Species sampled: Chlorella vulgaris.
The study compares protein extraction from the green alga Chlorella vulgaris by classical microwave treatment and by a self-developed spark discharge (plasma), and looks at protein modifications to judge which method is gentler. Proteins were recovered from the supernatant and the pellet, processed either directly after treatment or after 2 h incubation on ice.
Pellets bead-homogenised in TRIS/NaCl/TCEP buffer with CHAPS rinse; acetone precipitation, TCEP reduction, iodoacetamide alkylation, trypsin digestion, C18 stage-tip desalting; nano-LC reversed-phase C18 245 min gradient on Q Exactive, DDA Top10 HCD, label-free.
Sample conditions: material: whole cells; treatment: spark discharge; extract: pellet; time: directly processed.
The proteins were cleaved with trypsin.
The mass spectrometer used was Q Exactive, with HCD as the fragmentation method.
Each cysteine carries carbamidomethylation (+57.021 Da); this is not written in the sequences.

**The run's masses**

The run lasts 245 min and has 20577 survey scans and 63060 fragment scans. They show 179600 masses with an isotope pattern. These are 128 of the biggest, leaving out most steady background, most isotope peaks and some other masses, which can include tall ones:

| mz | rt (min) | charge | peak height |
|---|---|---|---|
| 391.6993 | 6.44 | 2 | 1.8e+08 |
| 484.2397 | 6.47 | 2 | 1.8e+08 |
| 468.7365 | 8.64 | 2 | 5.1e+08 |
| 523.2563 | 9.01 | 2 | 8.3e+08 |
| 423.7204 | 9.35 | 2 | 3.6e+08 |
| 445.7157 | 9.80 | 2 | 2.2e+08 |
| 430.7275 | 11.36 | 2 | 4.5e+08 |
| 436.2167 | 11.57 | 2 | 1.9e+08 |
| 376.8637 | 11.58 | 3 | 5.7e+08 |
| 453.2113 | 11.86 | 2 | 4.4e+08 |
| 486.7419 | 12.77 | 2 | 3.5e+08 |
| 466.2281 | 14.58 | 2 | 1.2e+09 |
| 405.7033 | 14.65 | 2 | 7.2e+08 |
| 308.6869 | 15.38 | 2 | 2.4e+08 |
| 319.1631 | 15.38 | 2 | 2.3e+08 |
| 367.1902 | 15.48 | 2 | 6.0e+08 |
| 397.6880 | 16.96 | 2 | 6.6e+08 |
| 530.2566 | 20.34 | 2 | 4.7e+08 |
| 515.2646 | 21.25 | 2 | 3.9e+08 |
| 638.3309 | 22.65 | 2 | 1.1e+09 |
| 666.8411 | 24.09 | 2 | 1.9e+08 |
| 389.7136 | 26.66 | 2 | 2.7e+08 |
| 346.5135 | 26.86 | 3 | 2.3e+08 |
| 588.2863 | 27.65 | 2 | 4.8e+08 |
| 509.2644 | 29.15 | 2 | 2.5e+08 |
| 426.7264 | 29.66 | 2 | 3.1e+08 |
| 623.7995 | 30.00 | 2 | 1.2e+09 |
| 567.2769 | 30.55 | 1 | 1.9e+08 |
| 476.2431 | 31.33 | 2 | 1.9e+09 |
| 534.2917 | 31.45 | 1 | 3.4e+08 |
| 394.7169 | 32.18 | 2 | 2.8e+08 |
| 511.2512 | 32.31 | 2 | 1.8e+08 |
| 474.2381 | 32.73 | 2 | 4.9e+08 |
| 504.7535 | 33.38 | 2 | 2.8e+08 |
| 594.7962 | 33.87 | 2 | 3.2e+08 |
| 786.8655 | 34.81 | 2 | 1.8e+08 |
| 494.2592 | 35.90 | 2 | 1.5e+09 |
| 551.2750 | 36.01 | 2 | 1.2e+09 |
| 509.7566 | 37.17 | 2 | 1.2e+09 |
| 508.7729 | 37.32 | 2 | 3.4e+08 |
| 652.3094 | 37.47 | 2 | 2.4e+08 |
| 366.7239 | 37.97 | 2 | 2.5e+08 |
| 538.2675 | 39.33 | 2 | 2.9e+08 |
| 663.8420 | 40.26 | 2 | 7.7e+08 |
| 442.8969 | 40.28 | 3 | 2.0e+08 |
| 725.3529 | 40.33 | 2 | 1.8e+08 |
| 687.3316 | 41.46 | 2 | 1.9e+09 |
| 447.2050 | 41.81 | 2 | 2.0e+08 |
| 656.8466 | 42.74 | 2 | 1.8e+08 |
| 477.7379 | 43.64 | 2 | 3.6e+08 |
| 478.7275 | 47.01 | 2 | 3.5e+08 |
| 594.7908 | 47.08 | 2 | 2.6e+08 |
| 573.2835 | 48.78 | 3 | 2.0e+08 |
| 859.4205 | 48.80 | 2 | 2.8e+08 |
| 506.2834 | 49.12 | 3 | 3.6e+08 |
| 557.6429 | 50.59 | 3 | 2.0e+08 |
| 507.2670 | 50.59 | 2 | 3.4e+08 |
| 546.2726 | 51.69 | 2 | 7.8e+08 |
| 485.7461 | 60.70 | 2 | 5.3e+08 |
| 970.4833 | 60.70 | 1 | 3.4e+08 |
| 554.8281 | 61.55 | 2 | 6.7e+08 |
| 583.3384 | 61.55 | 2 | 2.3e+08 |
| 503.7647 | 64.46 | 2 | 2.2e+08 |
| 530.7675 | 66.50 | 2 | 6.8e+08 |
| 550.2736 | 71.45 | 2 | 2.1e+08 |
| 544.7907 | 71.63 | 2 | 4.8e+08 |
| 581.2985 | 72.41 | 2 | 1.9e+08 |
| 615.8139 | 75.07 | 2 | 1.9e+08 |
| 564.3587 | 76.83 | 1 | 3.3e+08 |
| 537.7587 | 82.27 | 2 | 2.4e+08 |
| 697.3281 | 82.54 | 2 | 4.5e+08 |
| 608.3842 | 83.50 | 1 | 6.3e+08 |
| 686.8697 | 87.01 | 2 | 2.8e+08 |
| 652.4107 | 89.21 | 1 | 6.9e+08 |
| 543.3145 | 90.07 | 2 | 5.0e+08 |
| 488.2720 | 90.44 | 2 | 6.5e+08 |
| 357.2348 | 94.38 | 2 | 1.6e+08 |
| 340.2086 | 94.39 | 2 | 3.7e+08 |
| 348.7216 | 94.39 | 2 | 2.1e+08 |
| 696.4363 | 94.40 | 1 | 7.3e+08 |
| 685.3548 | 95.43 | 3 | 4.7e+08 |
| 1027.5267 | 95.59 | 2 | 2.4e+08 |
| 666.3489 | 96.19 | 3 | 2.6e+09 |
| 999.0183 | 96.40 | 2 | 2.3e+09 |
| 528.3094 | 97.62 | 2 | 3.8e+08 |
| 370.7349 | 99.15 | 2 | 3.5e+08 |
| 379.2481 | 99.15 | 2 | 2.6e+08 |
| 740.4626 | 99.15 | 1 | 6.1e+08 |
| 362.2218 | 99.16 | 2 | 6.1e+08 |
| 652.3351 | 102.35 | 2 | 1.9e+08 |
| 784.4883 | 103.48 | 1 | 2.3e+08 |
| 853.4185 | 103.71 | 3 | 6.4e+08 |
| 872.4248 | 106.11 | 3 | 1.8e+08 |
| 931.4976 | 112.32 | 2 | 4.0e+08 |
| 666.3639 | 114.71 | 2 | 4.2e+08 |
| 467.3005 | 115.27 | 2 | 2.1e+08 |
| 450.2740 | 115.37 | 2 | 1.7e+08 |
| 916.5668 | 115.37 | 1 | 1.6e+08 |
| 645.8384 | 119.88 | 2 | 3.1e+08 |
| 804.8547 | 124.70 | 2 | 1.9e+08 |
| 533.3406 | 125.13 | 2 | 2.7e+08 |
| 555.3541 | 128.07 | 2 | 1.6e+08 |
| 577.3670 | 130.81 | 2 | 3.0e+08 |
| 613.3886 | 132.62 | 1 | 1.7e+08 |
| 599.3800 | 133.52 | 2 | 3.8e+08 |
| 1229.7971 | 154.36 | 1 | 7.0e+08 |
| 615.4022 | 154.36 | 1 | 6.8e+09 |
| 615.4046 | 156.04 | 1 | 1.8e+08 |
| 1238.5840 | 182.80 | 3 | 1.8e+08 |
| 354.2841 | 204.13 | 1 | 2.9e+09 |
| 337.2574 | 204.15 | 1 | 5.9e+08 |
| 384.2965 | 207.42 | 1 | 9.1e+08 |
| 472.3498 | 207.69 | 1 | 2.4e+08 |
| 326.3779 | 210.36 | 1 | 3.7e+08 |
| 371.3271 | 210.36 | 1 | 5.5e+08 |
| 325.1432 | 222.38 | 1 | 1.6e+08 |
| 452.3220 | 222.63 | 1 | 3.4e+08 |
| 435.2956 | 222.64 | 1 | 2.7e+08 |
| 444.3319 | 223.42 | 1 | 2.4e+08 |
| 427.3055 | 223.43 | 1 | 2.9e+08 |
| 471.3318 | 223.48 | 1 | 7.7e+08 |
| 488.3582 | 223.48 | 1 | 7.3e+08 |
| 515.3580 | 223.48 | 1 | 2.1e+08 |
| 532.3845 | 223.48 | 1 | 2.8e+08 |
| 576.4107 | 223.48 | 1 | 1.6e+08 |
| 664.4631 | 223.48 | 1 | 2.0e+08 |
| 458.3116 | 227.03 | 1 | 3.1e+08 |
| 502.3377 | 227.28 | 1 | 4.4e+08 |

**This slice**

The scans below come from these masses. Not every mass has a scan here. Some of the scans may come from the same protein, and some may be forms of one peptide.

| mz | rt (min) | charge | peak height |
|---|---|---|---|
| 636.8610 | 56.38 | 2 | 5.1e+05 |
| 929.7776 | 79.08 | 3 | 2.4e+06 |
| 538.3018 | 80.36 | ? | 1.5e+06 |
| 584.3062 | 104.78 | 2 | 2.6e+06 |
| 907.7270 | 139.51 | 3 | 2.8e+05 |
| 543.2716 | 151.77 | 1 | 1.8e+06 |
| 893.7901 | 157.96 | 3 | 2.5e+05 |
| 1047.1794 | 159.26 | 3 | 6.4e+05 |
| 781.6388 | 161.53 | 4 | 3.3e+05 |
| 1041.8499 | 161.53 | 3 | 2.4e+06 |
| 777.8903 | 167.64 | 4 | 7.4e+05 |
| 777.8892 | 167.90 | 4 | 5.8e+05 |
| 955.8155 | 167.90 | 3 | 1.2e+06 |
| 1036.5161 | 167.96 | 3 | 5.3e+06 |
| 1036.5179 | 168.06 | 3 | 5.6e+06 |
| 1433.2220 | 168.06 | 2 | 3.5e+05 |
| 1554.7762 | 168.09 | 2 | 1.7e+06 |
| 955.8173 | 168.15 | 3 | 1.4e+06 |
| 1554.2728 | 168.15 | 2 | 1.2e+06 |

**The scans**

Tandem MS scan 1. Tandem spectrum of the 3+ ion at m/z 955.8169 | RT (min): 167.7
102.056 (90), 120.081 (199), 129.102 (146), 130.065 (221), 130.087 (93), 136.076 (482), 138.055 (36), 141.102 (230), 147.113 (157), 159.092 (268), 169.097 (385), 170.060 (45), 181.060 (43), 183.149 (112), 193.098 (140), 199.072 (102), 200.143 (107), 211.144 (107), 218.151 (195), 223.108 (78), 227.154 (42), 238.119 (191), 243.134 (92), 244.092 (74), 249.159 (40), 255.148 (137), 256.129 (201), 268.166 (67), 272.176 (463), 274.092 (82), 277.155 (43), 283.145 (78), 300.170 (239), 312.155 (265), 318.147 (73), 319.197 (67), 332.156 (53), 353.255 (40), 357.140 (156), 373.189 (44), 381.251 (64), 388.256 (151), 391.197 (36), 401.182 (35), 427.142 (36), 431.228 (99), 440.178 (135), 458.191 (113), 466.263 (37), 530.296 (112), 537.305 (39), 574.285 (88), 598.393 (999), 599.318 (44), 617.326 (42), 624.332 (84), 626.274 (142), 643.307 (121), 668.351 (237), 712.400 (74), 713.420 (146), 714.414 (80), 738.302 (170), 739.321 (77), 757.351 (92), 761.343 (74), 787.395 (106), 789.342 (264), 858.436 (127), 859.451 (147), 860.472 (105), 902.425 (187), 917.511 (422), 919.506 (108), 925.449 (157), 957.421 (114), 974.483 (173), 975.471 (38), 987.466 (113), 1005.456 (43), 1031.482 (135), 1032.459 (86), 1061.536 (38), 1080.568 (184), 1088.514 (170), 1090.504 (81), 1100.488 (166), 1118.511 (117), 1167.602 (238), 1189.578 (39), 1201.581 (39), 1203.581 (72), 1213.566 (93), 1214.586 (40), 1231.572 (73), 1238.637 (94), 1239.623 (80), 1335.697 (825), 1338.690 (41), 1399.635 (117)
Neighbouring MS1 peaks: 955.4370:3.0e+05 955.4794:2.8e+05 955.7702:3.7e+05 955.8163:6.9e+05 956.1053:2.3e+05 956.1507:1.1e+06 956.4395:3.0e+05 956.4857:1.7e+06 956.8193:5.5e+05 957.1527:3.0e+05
Labelled peaks:
* 102.056 = E immonium
* 120.081 = F immonium
* 129.102 = y1-18
* 130.087 = y1-17
* 136.076 = Y immonium
* 141.102 = int(PA-28)
* 147.113 = y1
* 159.092 = W immonium
* 169.097 = int(PA)
* 183.149 = int(LP-28)
* 211.144 = int(LP)
* 218.151 = y2
* 238.119 = int(PAS-18)
* 243.134 = int(LE)
* 249.159 = int(YL-28)
* 256.129 = int(PAS)
* 268.166 = int(LPG)
* 272.176 = a2
* 277.155 = int(YL)
* 300.170 = b2
* 357.140 = int(PGSD)
* 381.251 = int(PLGL)
* 388.256 = y4
* 458.191 = int(PGSDT)
* 574.285 = int(PAYLE)
* 598.393 = y6
* 668.351 = y13^2
* 713.420 = y7
* 757.351 = b7
* 860.472 = y8
* 917.511 = y9
* 925.449 = b9
* 1080.568 = y10
* 1088.514 = b10
* 1167.602 = y11
* 1201.581 = b11
* 1238.637 = y12
* 1335.697 = y13
* 1399.635 = b13-18
Ranked matches:
1. WLPGSDTPAYLESLPASYGFDPLGLAK, probability 0.99
Protein: Chlorophyll a-b binding protein, chloroplastic (D9Q98_000472, A0A9D4TZ41)

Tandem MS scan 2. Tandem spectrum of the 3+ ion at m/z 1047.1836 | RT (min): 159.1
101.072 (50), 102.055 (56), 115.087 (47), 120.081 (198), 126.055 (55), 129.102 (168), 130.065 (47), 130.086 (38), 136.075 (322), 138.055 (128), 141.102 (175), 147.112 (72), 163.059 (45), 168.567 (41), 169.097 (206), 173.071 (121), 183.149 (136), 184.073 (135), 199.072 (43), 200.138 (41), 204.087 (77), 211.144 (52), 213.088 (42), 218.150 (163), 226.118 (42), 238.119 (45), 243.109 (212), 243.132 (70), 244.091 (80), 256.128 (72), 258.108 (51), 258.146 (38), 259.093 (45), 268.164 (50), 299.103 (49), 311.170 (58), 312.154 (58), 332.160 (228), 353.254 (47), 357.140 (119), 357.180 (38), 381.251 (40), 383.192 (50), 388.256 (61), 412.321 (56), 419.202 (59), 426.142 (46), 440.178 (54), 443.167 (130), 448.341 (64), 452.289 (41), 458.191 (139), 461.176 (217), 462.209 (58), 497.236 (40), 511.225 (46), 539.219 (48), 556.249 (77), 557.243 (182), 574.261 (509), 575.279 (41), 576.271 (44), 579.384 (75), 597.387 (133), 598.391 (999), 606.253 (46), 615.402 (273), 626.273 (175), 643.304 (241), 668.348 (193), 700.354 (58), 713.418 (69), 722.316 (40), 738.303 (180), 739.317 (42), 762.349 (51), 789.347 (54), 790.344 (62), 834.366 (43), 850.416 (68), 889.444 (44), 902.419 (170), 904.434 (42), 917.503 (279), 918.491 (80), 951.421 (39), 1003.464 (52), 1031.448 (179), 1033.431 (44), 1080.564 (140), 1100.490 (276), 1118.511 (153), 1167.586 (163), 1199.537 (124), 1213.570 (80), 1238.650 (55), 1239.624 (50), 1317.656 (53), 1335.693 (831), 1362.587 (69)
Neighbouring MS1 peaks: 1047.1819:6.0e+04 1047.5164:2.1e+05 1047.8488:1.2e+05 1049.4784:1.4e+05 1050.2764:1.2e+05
Relative to scan 1, this peptide measures about 274.10 Da heavier. The peaks in common include that scan's y6, y7, y9, y10, y11, y12, y13 and y13^2. Shifted by that mass: that scan's b2 to 574.261 (b5 here), b7 to 1031.448 (b10 here), b9 to 1199.537 (b12 here), b10 to 1362.587 (b13 here).
Labelled peaks:
* 101.072 = a2
* 102.055 = E immonium
* 120.081 = F immonium
* 129.102 = y1-18
* 130.086 = y1-17
* 136.075 = Y immonium
* 141.102 = int(PA-28)
* 147.112 = y1
* 169.097 = int(PA)
* 183.149 = int(LP-28)
* 200.138 = y2-18
* 211.144 = int(LP)
* 213.088 = int(DP)
* 218.150 = y2
* 238.119 = int(PAS-18)
* 243.109 = b3
* 243.132 = int(LE)
* 256.128 = int(PAS)
* 268.164 = int(LPG)
* 332.160 = int(W(diox)L)
* 357.140 = int(PGSD)
* 381.251 = int(PLGL)
* 383.192 = int(DPLG)
* 388.256 = y4
* 443.167 = b4-18
* 452.289 = int(PLGLA)
* 458.191 = int(PGSDT)
* 461.176 = b4
* 556.249 = b5-18
* 557.243 = b5-17
* 574.261 = b5
* 598.391 = y6
* 668.348 = y13^2
* 713.418 = y7
* 917.503 = y9
* 1031.448 = b10
* 1080.564 = y10
* 1167.586 = y11
* 1199.537 = b12
* 1238.650 = y12
* 1335.693 = y13
* 1362.587 = b13
Ranked matches:
1. AGNW(diox)LPGSDTPAYLESLPASYGFDPLGLAK, probability 0.90
Protein: Chlorophyll a-b binding protein, chloroplastic (D9Q98_000472, A0A9D4TZ41)

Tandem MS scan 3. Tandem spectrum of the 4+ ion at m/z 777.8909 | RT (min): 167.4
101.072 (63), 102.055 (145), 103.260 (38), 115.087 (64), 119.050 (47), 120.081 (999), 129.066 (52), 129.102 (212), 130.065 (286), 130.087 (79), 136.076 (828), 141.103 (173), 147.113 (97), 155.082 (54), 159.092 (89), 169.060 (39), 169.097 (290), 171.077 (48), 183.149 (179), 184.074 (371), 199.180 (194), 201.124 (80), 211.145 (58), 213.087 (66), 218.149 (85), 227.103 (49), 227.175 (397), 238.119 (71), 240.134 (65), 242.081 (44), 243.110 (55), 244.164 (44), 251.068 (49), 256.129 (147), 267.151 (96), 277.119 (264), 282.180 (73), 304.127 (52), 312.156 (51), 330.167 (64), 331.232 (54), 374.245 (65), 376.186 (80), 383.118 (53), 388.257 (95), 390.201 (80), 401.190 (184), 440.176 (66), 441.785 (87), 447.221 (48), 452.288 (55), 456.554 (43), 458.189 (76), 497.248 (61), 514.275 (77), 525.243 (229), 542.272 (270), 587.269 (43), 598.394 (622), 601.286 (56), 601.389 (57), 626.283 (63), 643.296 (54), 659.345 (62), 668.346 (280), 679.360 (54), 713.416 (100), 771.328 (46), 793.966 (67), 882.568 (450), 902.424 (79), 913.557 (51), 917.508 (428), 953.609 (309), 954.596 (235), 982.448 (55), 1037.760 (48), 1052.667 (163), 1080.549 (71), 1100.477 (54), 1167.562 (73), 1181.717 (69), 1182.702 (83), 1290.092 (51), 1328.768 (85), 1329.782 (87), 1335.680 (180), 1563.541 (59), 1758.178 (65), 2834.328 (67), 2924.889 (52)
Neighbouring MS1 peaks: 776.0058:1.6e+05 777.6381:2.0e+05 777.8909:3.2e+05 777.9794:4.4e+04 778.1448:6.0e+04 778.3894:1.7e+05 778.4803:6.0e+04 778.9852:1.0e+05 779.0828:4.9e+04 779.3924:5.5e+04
Labelled peaks:
* 101.072 = a2
* 102.055 = E immonium
* 120.081 = F immonium
* 129.066 = b2
* 129.102 = y1-18
* 130.087 = y1-17
* 136.076 = Y immonium
* 147.113 = y1
* 159.092 = W immonium
* 201.124 = y2-17
* 218.149 = y2
* 238.119 = int(PAS-18)
* 243.110 = b3
* 256.129 = int(PAS)
* 282.180 = int(LPA)
* 312.156 = int(LES-18)
* 330.167 = int(LES)
* 331.232 = y3
* 388.257 = y4
* 452.288 = int(PLGLA)
* 458.189 = int(PGSDT)
* 514.275 = a5
* 525.243 = b5-17
* 542.272 = b5
* 598.394 = y6
* 659.345 = y13-18^2
* 668.346 = y13^2
* 713.416 = y7
* 917.508 = y9
* 1167.562 = b12
* 1335.680 = y13
Ranked matches:
1. AGNWLPGSDTPAYLESLPASYGFDPLGLAK picked at isotope +1, probability 0.90
Protein: Chlorophyll a-b binding protein, chloroplastic (D9Q98_000472, A0A9D4TZ41)

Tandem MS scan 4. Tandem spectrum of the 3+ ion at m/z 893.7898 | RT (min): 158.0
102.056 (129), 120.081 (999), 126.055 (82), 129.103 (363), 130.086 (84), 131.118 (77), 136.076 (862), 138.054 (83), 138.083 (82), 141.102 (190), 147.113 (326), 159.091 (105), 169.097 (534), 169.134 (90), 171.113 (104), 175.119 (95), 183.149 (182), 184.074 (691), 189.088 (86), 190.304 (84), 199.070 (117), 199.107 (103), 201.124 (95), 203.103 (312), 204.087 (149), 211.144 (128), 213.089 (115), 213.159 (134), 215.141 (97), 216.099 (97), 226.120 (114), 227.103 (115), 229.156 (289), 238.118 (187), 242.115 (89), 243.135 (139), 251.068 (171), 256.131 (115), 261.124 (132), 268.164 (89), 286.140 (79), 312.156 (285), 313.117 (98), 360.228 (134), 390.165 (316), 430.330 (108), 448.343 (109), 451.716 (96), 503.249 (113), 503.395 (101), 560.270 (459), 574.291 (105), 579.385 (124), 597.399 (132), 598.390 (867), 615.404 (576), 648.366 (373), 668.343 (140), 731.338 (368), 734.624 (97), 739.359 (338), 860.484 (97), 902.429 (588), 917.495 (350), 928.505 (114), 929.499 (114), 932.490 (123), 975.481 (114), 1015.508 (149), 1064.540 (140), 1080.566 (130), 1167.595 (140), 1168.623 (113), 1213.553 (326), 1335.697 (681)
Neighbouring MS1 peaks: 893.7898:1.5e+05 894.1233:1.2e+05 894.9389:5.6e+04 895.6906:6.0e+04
Relative to scan 1, this peptide measures about 186.08 Da lighter. Recurring here: that scan's y1, y6, y8, y9, y10, y11, y13 and y13^2. Moved by the same mass: that scan's b9 to 739.359 (b8 here), b10 to 902.429 (b9 here), b11 to 1015.508 (b10 here).
Labelled peaks:
* 102.056 = E immonium
* 120.081 = F immonium
* 129.103 = y1-18
* 130.086 = y1-17
* 136.076 = Y immonium
* 141.102 = int(PA-28)
* 147.113 = y1
* 169.097 = int(PA)
* 171.113 = int(LG)
* 183.149 = a2
* 199.107 = int(TP)
* 201.124 = y2-17
* 211.144 = b2
* 242.115 = int(PGS)
* 243.135 = int(LE)
* 268.164 = b3
* 598.390 = y6
* 668.343 = y13^2
* 739.359 = b8
* 860.484 = y8
* 902.429 = b9
* 917.495 = y9
* 1015.508 = b10
* 1080.566 = y10
* 1167.595 = y11
* 1213.553 = b12-18
* 1335.697 = y13
Ranked matches:
1. LPGSDTPAYLESLPASYGFDPLGLAK, probability 0.90
Protein: Chlorophyll a-b binding protein, chloroplastic (D9Q98_000472, A0A9D4TZ41)

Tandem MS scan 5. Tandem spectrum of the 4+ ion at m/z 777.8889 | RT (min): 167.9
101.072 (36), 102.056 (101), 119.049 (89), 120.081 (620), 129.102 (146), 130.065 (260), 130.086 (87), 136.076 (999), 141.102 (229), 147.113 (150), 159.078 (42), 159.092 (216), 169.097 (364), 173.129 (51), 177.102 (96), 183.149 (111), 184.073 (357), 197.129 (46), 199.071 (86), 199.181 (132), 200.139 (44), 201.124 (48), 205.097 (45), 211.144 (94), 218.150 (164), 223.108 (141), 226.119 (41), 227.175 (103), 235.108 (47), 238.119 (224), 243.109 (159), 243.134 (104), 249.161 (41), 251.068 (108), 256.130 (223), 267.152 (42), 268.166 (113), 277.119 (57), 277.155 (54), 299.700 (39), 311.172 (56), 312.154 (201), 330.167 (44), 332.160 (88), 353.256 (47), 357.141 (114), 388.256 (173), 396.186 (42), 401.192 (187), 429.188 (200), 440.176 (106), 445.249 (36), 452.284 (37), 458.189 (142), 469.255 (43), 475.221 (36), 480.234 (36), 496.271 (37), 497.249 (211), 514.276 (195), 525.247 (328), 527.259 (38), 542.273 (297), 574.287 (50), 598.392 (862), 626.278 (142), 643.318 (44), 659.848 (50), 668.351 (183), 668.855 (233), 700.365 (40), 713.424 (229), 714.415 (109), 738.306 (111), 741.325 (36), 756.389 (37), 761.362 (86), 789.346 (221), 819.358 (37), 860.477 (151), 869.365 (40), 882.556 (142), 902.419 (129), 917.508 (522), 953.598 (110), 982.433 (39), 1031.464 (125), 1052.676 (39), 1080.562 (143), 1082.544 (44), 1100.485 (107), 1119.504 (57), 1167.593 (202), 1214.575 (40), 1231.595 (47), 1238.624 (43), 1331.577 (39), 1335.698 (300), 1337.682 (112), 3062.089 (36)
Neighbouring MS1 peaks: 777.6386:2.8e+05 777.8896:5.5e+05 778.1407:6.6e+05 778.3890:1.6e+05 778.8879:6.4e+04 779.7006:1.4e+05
Labelled peaks:
* 101.072 = a2
* 102.056 = E immonium
* 120.081 = F immonium
* 129.102 = y1-18
* 130.086 = y1-17
* 136.076 = Y immonium
* 141.102 = int(PA-28)
* 147.113 = y1
* 159.078 = int(AS)
* 159.092 = W immonium
* 169.097 = int(PA)
* 177.102 = int(GF-28)
* 183.149 = int(LP-28)
* 200.139 = y2-18
* 201.124 = y2-17
* 205.097 = int(GF)
* 211.144 = int(LP)
* 218.150 = y2
* 235.108 = int(AY)
* 238.119 = int(PAS-18)
* 243.109 = b3
* 243.134 = int(LE)
* 249.161 = int(YL-28)
* 256.130 = int(PAS)
* 268.166 = int(LPG)
* 277.155 = int(YL)
* 299.700 = y6^2
* 312.154 = int(LES-18)
* 330.167 = int(LES)
* 332.160 = int(PAY)
* 357.141 = int(PGSD)
* 388.256 = y4
* 401.192 = a4
* 429.188 = b4
* 452.284 = int(PLGLA)
* 458.189 = int(PGSDT)
* 514.276 = a5
* 525.247 = b5-17
* 542.273 = b5
* 574.287 = int(PAYLE)
* 598.392 = y6
* 668.351 = y13^2
* 668.855 = y13^2 iso1
* 713.424 = y7
* 917.508 = y9
* 982.433 = b10-17
* 1335.698 = y13
Ranked matches:
1. AGNWLPGSDTPAYLESLPASYGFDPLGLAK picked at isotope +1, probability 0.90
Protein: Chlorophyll a-b binding protein, chloroplastic (D9Q98_000472, A0A9D4TZ41)

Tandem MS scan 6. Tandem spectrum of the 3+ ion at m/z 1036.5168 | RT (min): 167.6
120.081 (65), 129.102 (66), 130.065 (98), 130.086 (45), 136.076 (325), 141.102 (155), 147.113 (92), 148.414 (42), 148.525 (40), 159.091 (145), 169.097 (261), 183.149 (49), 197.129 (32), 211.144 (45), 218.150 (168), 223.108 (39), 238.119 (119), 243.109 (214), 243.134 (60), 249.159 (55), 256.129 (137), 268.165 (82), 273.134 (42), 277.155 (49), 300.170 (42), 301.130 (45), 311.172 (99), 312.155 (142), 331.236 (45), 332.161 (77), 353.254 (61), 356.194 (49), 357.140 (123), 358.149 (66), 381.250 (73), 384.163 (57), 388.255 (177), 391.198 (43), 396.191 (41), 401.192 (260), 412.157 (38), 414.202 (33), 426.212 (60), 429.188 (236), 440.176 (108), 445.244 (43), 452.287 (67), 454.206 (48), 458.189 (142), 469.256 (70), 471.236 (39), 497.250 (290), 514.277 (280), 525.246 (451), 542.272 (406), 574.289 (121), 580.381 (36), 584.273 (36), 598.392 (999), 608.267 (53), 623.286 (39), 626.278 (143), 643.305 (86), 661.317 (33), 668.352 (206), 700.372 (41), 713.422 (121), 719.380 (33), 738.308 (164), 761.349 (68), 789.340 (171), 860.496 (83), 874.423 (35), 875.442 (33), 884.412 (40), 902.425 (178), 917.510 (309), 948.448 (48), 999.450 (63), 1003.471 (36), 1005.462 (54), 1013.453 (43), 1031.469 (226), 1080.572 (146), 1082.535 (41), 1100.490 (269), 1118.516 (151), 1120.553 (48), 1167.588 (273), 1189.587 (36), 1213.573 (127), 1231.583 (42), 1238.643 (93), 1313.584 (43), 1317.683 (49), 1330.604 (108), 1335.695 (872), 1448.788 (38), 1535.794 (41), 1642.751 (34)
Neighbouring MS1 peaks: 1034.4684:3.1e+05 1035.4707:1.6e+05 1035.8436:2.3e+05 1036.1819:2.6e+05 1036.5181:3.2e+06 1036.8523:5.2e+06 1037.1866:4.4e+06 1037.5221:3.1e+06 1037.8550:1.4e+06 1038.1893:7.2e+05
Compared with scan 2, the neutral mass is about 32.00 Da lighter. Shared peaks include scan 2's y4, y6, y7, y9, y10, y12, y13 and y13^2. Moved by the same mass: that scan's b5 to 542.272, b10 to 999.450, b13 to 1330.604.
Labelled peaks:
* 120.081 = F immonium
* 129.102 = y1-18
* 130.086 = y1-17
* 136.076 = Y immonium
* 141.102 = int(PA-28)
* 147.113 = y1
* 159.091 = W immonium
* 169.097 = int(PA)
* 183.149 = int(LP-28)
* 211.144 = int(LP)
* 218.150 = y2
* 238.119 = int(PAS-18)
* 243.109 = b3
* 243.134 = int(LE)
* 249.159 = int(YL-28)
* 256.129 = int(PAS)
* 268.165 = int(LPG)
* 273.134 = int(NW-28)
* 277.155 = int(YL)
* 300.170 = int(WL)
* 301.130 = int(NW)
* 331.236 = y3
* 332.161 = int(PAY)
* 357.140 = int(PGSD)
* 358.149 = int(GNW)
* 381.250 = int(PLGL)
* 388.255 = y4
* 401.192 = a4
* 429.188 = b4
* 445.244 = int(PAYL)
* 452.287 = int(PLGLA)
* 458.189 = int(PGSDT)
* 471.236 = int(GNWL)
* 514.277 = a5
* 525.246 = b5-17
* 542.272 = b5
* 574.289 = int(PAYLE)
* 598.392 = y6
* 623.286 = int(PASYGF)
* 661.317 = int(PAYLES)
* 668.352 = y13^2
* 713.422 = y7
* 860.496 = y8
* 917.510 = y9
* 999.450 = b10
* 1080.572 = y10
* 1238.643 = y12
* 1313.584 = b13-17
* 1317.683 = y13-18
* 1330.604 = b13
* 1335.695 = y13
* 1448.788 = y14
* 1642.751 = b16-17
Ranked matches:
1. AGNWLPGSDTPAYLESLPASYGFDPLGLAK, probability 0.99
Protein: Chlorophyll a-b binding protein, chloroplastic (D9Q98_000472, A0A9D4TZ41)

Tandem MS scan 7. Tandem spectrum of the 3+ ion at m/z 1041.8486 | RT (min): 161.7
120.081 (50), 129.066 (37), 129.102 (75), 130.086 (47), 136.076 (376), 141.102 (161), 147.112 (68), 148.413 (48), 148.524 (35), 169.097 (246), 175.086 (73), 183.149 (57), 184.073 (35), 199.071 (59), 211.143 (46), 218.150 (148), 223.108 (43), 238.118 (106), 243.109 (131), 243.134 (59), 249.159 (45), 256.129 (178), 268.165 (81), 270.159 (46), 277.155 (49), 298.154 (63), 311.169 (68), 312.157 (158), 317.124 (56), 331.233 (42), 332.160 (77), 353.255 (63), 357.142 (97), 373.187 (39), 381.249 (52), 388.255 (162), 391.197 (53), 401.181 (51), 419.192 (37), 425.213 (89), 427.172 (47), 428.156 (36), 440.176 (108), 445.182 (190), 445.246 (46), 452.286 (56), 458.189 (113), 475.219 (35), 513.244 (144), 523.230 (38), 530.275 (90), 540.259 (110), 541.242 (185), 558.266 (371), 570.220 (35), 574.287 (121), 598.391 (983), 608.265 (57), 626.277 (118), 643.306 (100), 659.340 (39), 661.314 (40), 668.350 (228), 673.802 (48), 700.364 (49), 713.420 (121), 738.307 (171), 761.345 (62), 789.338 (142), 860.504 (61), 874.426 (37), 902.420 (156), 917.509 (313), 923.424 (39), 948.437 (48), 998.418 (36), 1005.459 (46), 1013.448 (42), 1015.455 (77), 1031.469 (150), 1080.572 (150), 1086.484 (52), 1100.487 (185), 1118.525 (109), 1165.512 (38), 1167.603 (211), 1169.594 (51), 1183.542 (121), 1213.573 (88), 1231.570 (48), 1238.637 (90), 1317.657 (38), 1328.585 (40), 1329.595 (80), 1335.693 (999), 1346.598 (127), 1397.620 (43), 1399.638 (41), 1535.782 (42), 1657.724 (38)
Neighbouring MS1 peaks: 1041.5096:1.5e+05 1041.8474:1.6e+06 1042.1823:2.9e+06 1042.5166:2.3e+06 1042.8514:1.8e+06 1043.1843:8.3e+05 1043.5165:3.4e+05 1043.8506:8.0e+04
Compared with scan 6, this peptide measures about 16.00 Da heavier. The peaks in common include scan 6's y4, y6, y7, y9, y10, y12, y13 and y13^2. Moved by the same mass: that scan's b4 to 445.182, b5 to 558.266, b10 to 1015.455, b13 to 1346.598.
Labelled peaks:
* 120.081 = F immonium
* 129.066 = b2
* 129.102 = y1-18
* 130.086 = y1-17
* 136.076 = Y immonium
* 141.102 = int(PA-28)
* 147.112 = y1
* 169.097 = int(PA)
* 183.149 = int(LP-28)
* 211.143 = int(LP)
* 218.150 = y2
* 238.118 = int(PAS-18)
* 243.109 = b3
* 243.134 = int(LE)
* 249.159 = int(YL-28)
* 256.129 = int(PAS)
* 268.165 = int(LPG)
* 277.155 = int(YL)
* 317.124 = int(NW(ox))
* 331.233 = y3
* 332.160 = int(PAY)
* 357.142 = int(PGSD)
* 381.249 = int(PLGL)
* 388.255 = y4
* 419.192 = int(PASY)
* 427.172 = b4-18
* 428.156 = b4-17
* 445.182 = b4
* 445.246 = int(PAYL)
* 452.286 = int(PLGLA)
* 458.189 = int(PGSDT)
* 530.275 = a5
* 540.259 = b5-18
* 541.242 = b5-17
* 558.266 = b5
* 574.287 = int(PAYLE)
* 598.391 = y6
* 659.340 = y13-18^2
* 661.314 = int(PAYLES)
* 668.350 = y13^2
* 713.420 = y7
* 917.509 = y9
* 998.418 = b10-17
* 1015.455 = b10
* 1080.572 = y10
* 1167.603 = y11
* 1183.542 = b12
* 1238.637 = y12
* 1328.585 = b13-18
* 1335.693 = y13
* 1346.598 = b13
Ranked matches:
1. AGNW(ox)LPGSDTPAYLESLPASYGFDPLGLAK, probability 0.90
Protein: Chlorophyll a-b binding protein, chloroplastic (D9Q98_000472, A0A9D4TZ41)

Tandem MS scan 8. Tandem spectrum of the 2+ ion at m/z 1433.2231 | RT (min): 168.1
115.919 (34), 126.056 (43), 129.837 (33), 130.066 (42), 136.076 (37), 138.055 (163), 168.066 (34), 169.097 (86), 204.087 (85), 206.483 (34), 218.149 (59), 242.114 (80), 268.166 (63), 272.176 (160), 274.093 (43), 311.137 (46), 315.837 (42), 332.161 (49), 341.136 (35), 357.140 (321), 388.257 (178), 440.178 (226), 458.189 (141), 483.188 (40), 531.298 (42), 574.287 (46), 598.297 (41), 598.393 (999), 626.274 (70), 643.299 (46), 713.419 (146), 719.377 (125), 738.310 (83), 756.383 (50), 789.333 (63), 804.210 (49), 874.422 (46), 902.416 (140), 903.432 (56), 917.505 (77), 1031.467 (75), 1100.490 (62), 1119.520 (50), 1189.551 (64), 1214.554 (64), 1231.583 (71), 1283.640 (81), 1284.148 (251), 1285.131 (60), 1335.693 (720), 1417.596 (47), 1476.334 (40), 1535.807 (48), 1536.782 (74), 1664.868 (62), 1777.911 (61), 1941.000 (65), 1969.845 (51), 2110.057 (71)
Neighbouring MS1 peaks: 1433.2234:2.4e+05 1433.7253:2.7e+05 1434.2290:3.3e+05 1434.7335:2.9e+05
Same neutral mass as scan 1, in a different charge state and at about the same time. Shared peaks include scan 1's y2, y4, y6, y7, y9 and y13.
Labelled peaks:
* 136.076 = Y immonium
* 169.097 = int(PA)
* 218.149 = y2
* 242.114 = int(PGS)
* 268.166 = int(LPG)
* 272.176 = a2
* 332.161 = int(PAY)
* 357.140 = int(PGSD)
* 388.257 = y4
* 458.189 = int(PGSDT)
* 483.188 = int(YGFD)
* 574.287 = int(PAYLE)
* 598.393 = y6
* 713.419 = y7
* 917.505 = y9
* 1283.640 = y25^2
* 1335.693 = y13
* 1535.807 = y15
* 1664.868 = y16
* 1941.000 = y18
Ranked matches:
1. WLPGSDTPAYLESLPASYGFDPLGLAK, probability 0.90
Protein: Chlorophyll a-b binding protein, chloroplastic (D9Q98_000472, A0A9D4TZ41)

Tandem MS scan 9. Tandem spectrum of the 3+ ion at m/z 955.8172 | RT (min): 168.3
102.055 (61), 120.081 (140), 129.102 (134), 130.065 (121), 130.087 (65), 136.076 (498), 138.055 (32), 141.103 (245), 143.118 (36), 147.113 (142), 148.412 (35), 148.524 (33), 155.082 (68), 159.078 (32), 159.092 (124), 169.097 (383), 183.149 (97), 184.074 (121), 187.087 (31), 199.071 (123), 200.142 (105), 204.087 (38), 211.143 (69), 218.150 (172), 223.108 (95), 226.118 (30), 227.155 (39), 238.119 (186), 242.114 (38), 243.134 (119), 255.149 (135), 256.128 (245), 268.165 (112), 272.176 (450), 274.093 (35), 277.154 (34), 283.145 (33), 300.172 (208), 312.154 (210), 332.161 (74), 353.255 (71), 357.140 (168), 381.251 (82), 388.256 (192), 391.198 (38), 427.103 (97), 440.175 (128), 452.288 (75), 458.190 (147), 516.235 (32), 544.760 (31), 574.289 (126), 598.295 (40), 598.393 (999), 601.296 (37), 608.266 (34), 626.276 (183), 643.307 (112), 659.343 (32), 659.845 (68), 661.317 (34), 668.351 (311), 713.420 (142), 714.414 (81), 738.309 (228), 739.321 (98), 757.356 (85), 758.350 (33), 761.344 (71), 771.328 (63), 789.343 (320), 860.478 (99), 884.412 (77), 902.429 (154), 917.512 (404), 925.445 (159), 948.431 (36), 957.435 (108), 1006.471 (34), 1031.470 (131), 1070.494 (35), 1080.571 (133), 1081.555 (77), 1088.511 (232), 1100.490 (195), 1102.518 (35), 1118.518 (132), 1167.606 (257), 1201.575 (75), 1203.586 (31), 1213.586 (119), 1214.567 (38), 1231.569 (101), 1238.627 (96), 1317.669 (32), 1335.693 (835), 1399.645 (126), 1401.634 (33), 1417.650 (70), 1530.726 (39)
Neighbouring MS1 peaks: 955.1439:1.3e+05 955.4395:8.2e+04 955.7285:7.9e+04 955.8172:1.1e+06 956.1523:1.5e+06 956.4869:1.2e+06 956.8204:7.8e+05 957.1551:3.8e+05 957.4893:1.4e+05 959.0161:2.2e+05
Same precursor as scan 1. Recurring here: scan 1's y7, y8, y9, y10, y11, y12, y13 and y13^2.
Labelled peaks:
* 102.055 = E immonium
* 120.081 = F immonium
* 129.102 = y1-18
* 130.087 = y1-17
* 136.076 = Y immonium
* 141.103 = int(PA-28)
* 147.113 = y1
* 155.082 = int(PG)
* 159.078 = int(AS)
* 159.092 = W immonium
* 169.097 = int(PA)
* 183.149 = int(LP-28)
* 211.143 = int(LP)
* 218.150 = y2
* 238.119 = int(PAS-18)
* 242.114 = int(PGS)
* 243.134 = int(LE)
* 256.128 = int(PAS)
* 268.165 = int(LPG)
* 272.176 = a2
* 277.154 = int(YL)
* 300.172 = b2
* 332.161 = int(PAY)
* 357.140 = int(PGSD)
* 381.251 = int(PLGL)
* 388.256 = y4
* 452.288 = int(PLGLA)
* 458.190 = int(PGSDT)
* 574.289 = int(PAYLE)
* 598.393 = y6
* 659.343 = y13-18^2
* 659.845 = y13-17^2
* 661.317 = int(PAYLES)
* 668.351 = y13^2
* 713.420 = y7
* 757.356 = b7
* 860.478 = y8
* 917.512 = y9
* 925.445 = b9
* 1070.494 = b10-18
* 1080.571 = y10
* 1088.511 = b10
* 1167.606 = y11
* 1201.575 = b11
* 1238.627 = y12
* 1317.669 = y13-18
* 1335.693 = y13
* 1399.645 = b13-18
* 1417.650 = b13
* 1530.726 = b14
Ranked matches:
1. WLPGSDTPAYLESLPASYGFDPLGLAK, probability 0.99
Protein: Chlorophyll a-b binding protein, chloroplastic (D9Q98_000472, A0A9D4TZ41)

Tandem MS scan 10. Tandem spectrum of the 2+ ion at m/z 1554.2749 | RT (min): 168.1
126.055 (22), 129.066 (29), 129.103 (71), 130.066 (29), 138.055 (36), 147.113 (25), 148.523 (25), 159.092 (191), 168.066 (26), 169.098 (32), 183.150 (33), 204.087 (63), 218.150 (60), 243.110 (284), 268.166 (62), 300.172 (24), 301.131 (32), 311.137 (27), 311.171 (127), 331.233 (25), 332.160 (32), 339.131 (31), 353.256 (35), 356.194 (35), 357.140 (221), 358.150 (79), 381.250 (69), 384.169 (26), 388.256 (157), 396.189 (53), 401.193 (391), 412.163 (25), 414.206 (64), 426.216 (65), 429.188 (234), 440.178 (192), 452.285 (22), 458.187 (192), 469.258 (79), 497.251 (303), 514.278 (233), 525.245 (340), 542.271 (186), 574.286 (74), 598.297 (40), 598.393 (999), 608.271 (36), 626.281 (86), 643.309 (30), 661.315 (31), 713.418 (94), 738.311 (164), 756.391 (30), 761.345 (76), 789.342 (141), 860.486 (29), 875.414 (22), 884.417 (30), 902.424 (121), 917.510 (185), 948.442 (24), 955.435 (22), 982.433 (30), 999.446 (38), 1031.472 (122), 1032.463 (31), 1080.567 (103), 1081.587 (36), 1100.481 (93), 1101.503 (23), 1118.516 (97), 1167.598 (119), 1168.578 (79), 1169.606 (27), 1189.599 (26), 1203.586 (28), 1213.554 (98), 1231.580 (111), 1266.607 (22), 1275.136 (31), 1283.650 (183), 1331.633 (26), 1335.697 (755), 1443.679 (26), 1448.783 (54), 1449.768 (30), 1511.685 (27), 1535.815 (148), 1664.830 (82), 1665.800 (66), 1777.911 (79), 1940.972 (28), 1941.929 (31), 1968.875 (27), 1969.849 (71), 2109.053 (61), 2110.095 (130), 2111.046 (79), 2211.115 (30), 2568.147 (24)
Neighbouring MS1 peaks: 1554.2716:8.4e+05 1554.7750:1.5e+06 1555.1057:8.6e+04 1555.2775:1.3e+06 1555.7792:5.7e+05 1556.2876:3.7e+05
Same neutral mass as scan 6, in a different charge state. The peaks in common include that scan's y4, y6, y7, y8, y9, y10, y13 and y14.
Labelled peaks:
* 129.066 = b2
* 129.103 = y1-18
* 147.113 = y1
* 159.092 = W immonium
* 169.098 = int(PA)
* 218.150 = y2
* 243.110 = b3
* 268.166 = int(LPG)
* 300.172 = int(WL)
* 301.131 = int(NW)
* 331.233 = y3
* 332.160 = int(PAY)
* 357.140 = int(PGSD)
* 358.150 = int(GNW)
* 381.250 = int(PLGL)
* 388.256 = y4
* 401.193 = a4
* 412.163 = b4-17
* 429.188 = b4
* 452.285 = int(PLGLA)
* 458.187 = int(PGSDT)
* 514.278 = a5
* 525.245 = b5-17
* 542.271 = b5
* 574.286 = int(PAYLE)
* 598.393 = y6
* 661.315 = int(PAYLES)
* 713.418 = y7
* 860.486 = y8
* 917.510 = y9
* 982.433 = b10-17
* 999.446 = b10
* 1080.567 = y10
* 1167.598 = y11
* 1275.136 = y25-17^2
* 1283.650 = y25^2
* 1335.697 = y13
* 1443.679 = b14
* 1448.783 = y14
* 1535.815 = y15
* 1664.830 = y16
* 1777.911 = y17
* 1940.972 = b19
Ranked matches:
1. AGNWLPGSDTPAYLESLPASYGFDPLGLAK, probability 0.99
Protein: Chlorophyll a-b binding protein, chloroplastic (D9Q98_000472, A0A9D4TZ41)

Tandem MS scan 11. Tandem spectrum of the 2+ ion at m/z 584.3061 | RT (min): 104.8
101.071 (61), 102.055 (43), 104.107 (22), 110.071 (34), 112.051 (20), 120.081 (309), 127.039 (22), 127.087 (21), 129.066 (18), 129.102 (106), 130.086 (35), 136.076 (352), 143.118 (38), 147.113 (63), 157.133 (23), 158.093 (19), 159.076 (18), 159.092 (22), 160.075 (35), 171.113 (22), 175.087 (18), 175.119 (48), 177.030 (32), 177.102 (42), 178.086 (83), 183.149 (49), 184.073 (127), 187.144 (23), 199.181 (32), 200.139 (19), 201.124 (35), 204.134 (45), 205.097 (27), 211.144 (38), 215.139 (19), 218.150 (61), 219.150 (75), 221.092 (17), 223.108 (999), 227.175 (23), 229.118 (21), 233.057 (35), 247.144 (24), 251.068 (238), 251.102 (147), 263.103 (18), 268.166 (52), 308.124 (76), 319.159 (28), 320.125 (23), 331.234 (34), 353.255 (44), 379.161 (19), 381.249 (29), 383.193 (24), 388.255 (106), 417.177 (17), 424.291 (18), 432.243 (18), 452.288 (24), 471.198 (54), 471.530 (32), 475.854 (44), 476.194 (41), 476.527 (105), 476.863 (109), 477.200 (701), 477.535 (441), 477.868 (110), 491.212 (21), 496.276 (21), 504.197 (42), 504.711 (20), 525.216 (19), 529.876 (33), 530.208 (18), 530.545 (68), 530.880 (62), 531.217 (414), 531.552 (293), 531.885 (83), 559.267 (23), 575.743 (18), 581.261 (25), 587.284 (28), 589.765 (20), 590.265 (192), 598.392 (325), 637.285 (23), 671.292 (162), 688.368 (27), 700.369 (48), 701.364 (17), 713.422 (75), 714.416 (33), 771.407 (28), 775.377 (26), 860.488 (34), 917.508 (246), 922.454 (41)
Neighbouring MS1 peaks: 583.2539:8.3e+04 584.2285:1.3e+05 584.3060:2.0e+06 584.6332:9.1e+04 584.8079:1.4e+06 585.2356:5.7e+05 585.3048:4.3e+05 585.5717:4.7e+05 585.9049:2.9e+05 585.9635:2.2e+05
Compared with scan 4, this peptide measures about 1511.75 Da lighter. Shared peaks include that scan's y1, y6, y8 and y9.
Labelled peaks:
* 120.081 = F immonium
* 129.102 = y1-18
* 130.086 = y1-17
* 136.076 = Y immonium
* 147.113 = y1
* 200.139 = y2-18
* 201.124 = y2-17
* 218.150 = y2
* 223.108 = a2
* 251.102 = b2
* 268.166 = int(PLG)
* 308.124 = b3
* 320.125 = int(GFD)
* 331.234 = y3
* 381.249 = int(PLGL)
* 383.193 = int(DPLG)
* 388.255 = y4
* 417.177 = int(GFDP)
* 452.288 = int(PLGLA)
* 598.392 = y6
* 713.422 = y7
* 860.488 = y8
* 917.508 = y9
Ranked matches:
1. SYGFDPLGLAK, probability 0.99
Protein: Chlorophyll a-b binding protein, chloroplastic (D9Q98_000472, A0A9D4TZ41)

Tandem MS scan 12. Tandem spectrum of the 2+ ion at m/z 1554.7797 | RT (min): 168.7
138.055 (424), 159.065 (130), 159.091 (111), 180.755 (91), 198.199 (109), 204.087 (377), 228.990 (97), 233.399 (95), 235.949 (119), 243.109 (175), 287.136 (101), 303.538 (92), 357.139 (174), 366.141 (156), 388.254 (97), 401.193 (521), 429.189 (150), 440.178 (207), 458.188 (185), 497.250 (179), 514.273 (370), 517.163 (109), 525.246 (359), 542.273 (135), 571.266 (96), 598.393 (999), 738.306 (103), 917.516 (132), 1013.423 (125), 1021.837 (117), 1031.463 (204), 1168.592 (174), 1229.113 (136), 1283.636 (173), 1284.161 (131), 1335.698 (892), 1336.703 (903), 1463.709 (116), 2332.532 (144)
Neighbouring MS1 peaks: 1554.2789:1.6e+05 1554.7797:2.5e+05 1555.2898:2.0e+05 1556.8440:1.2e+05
Labelled peaks:
* 159.091 = W immonium
* 243.109 = b3
* 357.139 = int(PGSD)
* 388.254 = y4
* 401.193 = a4
* 429.189 = b4
* 458.188 = int(PGSDT)
* 525.246 = b5-17
* 542.273 = b5
* 598.393 = y6
* 917.516 = y9
* 1283.636 = y25^2
* 1335.698 = y13
* 1336.703 = y13 iso1
Ranked matches:
1. AGNWLPGSDTPAYLESLPASYGFDPLGLAK picked at isotope +1, probability 0.60
Protein: Chlorophyll a-b binding protein, chloroplastic (D9Q98_000472, A0A9D4TZ41), if the peptide is right

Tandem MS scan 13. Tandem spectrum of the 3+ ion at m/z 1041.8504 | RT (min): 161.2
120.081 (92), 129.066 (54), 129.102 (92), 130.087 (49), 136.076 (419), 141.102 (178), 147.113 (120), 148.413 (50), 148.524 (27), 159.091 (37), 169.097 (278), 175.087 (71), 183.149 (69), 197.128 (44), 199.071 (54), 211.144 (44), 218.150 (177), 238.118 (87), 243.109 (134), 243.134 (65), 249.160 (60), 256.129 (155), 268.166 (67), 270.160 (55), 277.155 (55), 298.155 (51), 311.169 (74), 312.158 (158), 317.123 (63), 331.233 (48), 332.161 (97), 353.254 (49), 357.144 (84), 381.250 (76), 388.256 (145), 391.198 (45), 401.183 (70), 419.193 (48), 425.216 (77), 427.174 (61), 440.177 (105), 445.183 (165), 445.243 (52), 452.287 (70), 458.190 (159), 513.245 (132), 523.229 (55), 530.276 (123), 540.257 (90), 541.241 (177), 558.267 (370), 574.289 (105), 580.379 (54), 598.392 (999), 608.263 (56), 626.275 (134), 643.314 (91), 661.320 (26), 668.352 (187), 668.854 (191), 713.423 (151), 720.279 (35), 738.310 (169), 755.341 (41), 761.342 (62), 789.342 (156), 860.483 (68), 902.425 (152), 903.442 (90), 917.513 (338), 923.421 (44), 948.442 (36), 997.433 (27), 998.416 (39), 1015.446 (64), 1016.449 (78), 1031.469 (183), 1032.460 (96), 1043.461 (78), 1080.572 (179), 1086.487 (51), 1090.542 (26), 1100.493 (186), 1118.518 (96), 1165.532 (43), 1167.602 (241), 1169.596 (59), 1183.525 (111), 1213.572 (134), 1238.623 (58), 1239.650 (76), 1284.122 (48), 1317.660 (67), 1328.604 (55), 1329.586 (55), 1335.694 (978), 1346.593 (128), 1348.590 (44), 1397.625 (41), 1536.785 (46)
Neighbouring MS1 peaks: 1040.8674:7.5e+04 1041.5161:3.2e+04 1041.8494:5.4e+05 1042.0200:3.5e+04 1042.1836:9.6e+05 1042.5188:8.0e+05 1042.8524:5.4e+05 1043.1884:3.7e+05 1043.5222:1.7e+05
The same precursor as scan 7. Recurring here: scan 7's y4, y6, y7, y9, y10, y11, y13 and y13^2.
Labelled peaks:
* 120.081 = F immonium
* 129.066 = b2
* 129.102 = y1-18
* 130.087 = y1-17
* 136.076 = Y immonium
* 141.102 = int(PA-28)
* 147.113 = y1
* 159.091 = W immonium
* 169.097 = int(PA)
* 183.149 = int(LP-28)
* 211.144 = int(LP)
* 218.150 = y2
* 238.118 = int(PAS-18)
* 243.109 = b3
* 243.134 = int(LE)
* 249.160 = int(YL-28)
* 256.129 = int(PAS)
* 268.166 = int(LPG)
* 277.155 = int(YL)
* 317.123 = int(NW(ox))
* 331.233 = y3
* 332.161 = int(PAY)
* 381.250 = int(PLGL)
* 388.256 = y4
* 419.193 = int(PASY)
* 427.174 = b4-18
* 445.183 = b4
* 445.243 = int(PAYL)
* 452.287 = int(PLGLA)
* 458.190 = int(PGSDT)
* 530.276 = a5
* 540.257 = b5-18
* 541.241 = b5-17
* 558.267 = b5
* 574.289 = int(PAYLE)
* 598.392 = y6
* 661.320 = int(PAYLES)
* 668.352 = y13^2
* 668.854 = y13^2 iso1
* 713.423 = y7
* 860.483 = y8
* 917.513 = y9
* 997.433 = b10-18
* 998.416 = b10-17
* 1015.446 = b10
* 1016.449 = b10 iso1
* 1080.572 = y10
* 1165.532 = b12-18
* 1167.602 = y11
* 1329.586 = b13-17
* 1335.694 = y13
* 1346.593 = b13
Ranked matches:
1. AGNW(ox)LPGSDTPAYLESLPASYGFDPLGLAK, probability 0.90
Protein: Chlorophyll a-b binding protein, chloroplastic (D9Q98_000472, A0A9D4TZ41)

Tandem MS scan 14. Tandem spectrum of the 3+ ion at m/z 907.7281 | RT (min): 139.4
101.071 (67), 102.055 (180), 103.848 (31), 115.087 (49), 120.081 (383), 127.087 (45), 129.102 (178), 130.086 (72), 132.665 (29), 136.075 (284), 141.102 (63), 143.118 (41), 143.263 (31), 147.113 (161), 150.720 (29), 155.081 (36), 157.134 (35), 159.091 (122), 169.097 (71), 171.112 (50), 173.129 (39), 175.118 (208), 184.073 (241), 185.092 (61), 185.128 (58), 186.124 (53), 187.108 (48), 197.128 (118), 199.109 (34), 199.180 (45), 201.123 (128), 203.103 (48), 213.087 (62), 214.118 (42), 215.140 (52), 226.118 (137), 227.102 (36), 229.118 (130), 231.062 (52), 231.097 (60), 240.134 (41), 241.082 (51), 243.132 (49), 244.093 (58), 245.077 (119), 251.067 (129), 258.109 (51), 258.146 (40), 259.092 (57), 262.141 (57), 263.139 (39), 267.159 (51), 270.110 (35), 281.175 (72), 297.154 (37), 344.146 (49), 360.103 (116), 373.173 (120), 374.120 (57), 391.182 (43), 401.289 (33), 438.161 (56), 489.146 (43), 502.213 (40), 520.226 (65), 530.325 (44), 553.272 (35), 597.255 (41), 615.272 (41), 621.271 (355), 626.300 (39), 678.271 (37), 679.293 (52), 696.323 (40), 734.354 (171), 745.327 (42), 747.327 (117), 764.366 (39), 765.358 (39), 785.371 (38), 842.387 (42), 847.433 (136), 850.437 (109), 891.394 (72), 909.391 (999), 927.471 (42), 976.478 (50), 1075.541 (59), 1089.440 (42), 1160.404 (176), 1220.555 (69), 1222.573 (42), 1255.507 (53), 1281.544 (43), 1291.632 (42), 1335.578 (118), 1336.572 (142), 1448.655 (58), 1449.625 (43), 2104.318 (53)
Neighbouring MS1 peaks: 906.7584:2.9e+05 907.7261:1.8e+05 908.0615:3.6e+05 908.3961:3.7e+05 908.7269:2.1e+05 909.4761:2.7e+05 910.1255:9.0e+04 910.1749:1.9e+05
Labelled peaks:
* 102.055 = E immonium
* 129.102 = y1-18
* 130.086 = y1-17
* 147.113 = y1
* 157.134 = a2
* 185.128 = b2
* 258.109 = int(AAD)
* 262.141 = y2
* 344.146 = int(LDD)
* 360.103 = int(DDE)
* 373.173 = y3-18
* 374.120 = int(DEE)
* 391.182 = y3
* 489.146 = int(DDEE)
* 502.213 = y4-18
* 520.226 = y4
* 553.272 = y9^2
* 597.255 = b6-18
* 615.272 = b6
* 621.271 = y5
* 734.354 = y6
* 847.433 = y7
* 976.478 = y8
* 1160.404 = b11
* 1220.555 = y10
* 1255.507 = b12-18
* 1335.578 = y11
* 1336.572 = y11 iso1
* 1448.655 = y12
Ranked matches:
1. LAADDEEGDDELLDDEELLTEEDK, probability 0.99
Protein: Anamorsin homolog (D9Q98_007190, A0A9D4TJP4)

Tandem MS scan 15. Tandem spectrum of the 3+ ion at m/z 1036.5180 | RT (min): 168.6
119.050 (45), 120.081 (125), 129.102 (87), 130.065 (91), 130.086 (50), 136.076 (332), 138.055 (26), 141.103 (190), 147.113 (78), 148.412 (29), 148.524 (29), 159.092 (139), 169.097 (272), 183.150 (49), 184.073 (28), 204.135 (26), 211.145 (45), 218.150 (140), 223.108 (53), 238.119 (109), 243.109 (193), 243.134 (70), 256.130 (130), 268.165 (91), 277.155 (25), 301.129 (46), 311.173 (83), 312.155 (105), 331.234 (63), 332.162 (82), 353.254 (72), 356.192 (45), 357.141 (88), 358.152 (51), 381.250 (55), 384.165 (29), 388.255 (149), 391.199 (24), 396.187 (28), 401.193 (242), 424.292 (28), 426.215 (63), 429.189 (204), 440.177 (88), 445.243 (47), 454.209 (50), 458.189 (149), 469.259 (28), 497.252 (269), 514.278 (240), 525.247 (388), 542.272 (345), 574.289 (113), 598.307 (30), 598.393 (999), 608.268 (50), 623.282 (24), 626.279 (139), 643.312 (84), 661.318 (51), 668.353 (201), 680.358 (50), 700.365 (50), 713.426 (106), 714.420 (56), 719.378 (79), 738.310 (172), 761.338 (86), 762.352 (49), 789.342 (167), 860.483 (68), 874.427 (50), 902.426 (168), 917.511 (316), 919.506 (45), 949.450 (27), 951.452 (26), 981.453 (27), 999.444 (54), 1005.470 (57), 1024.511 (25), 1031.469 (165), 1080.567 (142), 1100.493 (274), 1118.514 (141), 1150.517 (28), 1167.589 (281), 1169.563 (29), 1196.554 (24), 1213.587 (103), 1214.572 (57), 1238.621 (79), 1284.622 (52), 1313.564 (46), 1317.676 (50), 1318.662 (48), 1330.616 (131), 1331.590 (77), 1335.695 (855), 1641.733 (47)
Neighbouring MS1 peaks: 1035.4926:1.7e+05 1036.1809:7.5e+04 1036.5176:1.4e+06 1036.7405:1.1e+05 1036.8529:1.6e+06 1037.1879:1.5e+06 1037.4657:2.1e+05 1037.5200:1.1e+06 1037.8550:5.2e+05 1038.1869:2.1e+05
The same neutral mass as scan 10, in a different charge state and at about the same time. Recurring here: scan 10's y4, y6, y7, y8, y9, y10, y11 and y13.
Labelled peaks:
* 120.081 = F immonium
* 129.102 = y1-18
* 130.086 = y1-17
* 136.076 = Y immonium
* 141.103 = int(PA-28)
* 147.113 = y1
* 159.092 = W immonium
* 169.097 = int(PA)
* 183.150 = int(LP-28)
* 211.145 = int(LP)
* 218.150 = y2
* 238.119 = int(PAS-18)
* 243.109 = b3
* 243.134 = int(LE)
* 256.130 = int(PAS)
* 268.165 = int(LPG)
* 277.155 = int(YL)
* 301.129 = int(NW)
* 331.234 = y3
* 332.162 = int(PAY)
* 357.141 = int(PGSD)
* 358.152 = int(GNW)
* 381.250 = int(PLGL)
* 388.255 = y4
* 401.193 = a4
* 429.189 = b4
* 445.243 = int(PAYL)
* 458.189 = int(PGSDT)
* 514.278 = a5
* 525.247 = b5-17
* 542.272 = b5
* 574.289 = int(PAYLE)
* 598.393 = y6
* 623.282 = int(PASYGF)
* 661.318 = int(PAYLES)
* 668.353 = y13^2
* 713.426 = y7
* 860.483 = y8
* 917.511 = y9
* 981.453 = b10-18
* 999.444 = b10
* 1080.567 = y10
* 1150.517 = b12-17
* 1167.589 = y11
* 1313.564 = b13-17
* 1317.676 = y13-18
* 1318.662 = y13-17
* 1330.616 = b13
* 1335.695 = y13
Ranked matches:
1. AGNWLPGSDTPAYLESLPASYGFDPLGLAK, probability 0.99
Protein: Chlorophyll a-b binding protein, chloroplastic (D9Q98_000472, A0A9D4TZ41)

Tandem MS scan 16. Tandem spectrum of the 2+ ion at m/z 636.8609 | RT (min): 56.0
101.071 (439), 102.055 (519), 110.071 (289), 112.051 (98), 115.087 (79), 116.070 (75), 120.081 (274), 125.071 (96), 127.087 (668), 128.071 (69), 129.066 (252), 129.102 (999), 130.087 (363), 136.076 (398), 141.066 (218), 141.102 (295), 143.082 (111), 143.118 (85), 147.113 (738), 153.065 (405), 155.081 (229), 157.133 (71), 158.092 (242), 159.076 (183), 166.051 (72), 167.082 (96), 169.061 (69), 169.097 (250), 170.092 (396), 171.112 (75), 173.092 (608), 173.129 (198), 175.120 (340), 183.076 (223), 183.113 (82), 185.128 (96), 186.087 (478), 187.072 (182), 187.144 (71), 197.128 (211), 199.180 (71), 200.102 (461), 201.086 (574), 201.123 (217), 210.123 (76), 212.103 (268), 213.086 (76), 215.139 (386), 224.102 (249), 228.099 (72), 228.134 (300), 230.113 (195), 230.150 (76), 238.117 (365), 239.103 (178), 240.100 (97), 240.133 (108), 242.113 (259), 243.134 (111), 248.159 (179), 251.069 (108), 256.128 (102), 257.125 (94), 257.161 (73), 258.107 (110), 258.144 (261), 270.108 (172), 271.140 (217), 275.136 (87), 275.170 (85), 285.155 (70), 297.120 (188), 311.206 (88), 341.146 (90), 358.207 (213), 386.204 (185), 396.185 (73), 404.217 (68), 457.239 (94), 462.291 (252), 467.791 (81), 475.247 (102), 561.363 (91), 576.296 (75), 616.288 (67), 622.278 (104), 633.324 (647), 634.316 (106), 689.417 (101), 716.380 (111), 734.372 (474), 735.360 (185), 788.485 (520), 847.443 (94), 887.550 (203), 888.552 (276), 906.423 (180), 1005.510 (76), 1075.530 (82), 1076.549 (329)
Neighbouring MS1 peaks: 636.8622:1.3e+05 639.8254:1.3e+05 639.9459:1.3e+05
Labelled peaks:
* 101.071 = Q immonium
* 102.055 = E immonium
* 129.102 = y1-18
* 130.087 = y1-17
* 147.113 = y1
* 173.092 = a2
* 183.076 = b2-18
* 201.086 = b2
* 230.113 = a3
* 230.150 = y2-18
* 240.100 = b3-18
* 248.159 = y2
* 258.107 = b3
* 285.155 = int(GQV)
* 462.291 = y4
* 561.363 = y5
* 689.417 = y6
* 788.485 = y7
* 887.550 = y8
Ranked matches:
1. AEGQVVQVTLTK, probability 0.99
Protein: Anamorsin homolog (D9Q98_007190, A0A9D4TJP4)

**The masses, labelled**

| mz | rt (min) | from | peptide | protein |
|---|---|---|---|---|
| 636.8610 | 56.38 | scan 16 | AEGQVVQVTLTK | Anamorsin homolog (A0A9D4TJP4) |
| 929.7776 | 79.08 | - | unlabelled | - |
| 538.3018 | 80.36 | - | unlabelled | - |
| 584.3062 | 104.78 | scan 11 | SYGFDPLGLAK | Chlorophyll a-b binding protein, chloroplastic (A0A9D4TZ41) |
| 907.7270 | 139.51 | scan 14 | LAADDEEGDDELLDDEELLTEEDK | Anamorsin homolog (A0A9D4TJP4) |
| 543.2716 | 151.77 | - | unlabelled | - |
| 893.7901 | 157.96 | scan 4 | LPGSDTPAYLESLPASYGFDPLGLAK | Chlorophyll a-b binding protein, chloroplastic (A0A9D4TZ41) |
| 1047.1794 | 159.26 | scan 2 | AGNW(diox)LPGSDTPAYLESLPASYGFDPLGLAK | Chlorophyll a-b binding protein, chloroplastic (A0A9D4TZ41) |
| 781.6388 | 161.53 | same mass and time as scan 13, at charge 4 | AGNW(ox)LPGSDTPAYLESLPASYGFDPLGLAK | Chlorophyll a-b binding protein, chloroplastic (A0A9D4TZ41) |
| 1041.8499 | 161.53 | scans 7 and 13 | AGNW(ox)LPGSDTPAYLESLPASYGFDPLGLAK | Chlorophyll a-b binding protein, chloroplastic (A0A9D4TZ41) |
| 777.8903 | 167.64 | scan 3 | AGNWLPGSDTPAYLESLPASYGFDPLGLAK picked at isotope +1 | Chlorophyll a-b binding protein, chloroplastic (A0A9D4TZ41) |
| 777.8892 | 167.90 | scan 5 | AGNWLPGSDTPAYLESLPASYGFDPLGLAK picked at isotope +1 | Chlorophyll a-b binding protein, chloroplastic (A0A9D4TZ41) |
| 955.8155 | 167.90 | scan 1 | WLPGSDTPAYLESLPASYGFDPLGLAK | Chlorophyll a-b binding protein, chloroplastic (A0A9D4TZ41) |
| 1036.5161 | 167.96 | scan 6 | AGNWLPGSDTPAYLESLPASYGFDPLGLAK | Chlorophyll a-b binding protein, chloroplastic (A0A9D4TZ41) |
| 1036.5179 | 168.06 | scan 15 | AGNWLPGSDTPAYLESLPASYGFDPLGLAK | Chlorophyll a-b binding protein, chloroplastic (A0A9D4TZ41) |
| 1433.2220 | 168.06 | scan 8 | WLPGSDTPAYLESLPASYGFDPLGLAK | Chlorophyll a-b binding protein, chloroplastic (A0A9D4TZ41) |
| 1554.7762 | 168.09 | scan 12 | AGNWLPGSDTPAYLESLPASYGFDPLGLAK picked at isotope +1 (uncertain) | Chlorophyll a-b binding protein, chloroplastic (A0A9D4TZ41), if the peptide is right |
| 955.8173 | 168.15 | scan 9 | WLPGSDTPAYLESLPASYGFDPLGLAK | Chlorophyll a-b binding protein, chloroplastic (A0A9D4TZ41) |
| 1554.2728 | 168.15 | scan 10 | AGNWLPGSDTPAYLESLPASYGFDPLGLAK | Chlorophyll a-b binding protein, chloroplastic (A0A9D4TZ41) |

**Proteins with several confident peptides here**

- Scans 1, 2, 3, 4, 5, 6, 7, 8, 9, 10, 11, 13 and 15: 4 peptides of Chlorophyll a-b binding protein, chloroplastic (D9Q98_000472, A0A9D4TZ41). These scans cover residues 28-57 of its 219 residues. Scan 12 may belong here too.
- Scans 14 and 16: 2 peptides of Anamorsin homolog (D9Q98_007190, A0A9D4TJP4). These scans cover residues 151-174 and 204-215 of its 875 residues.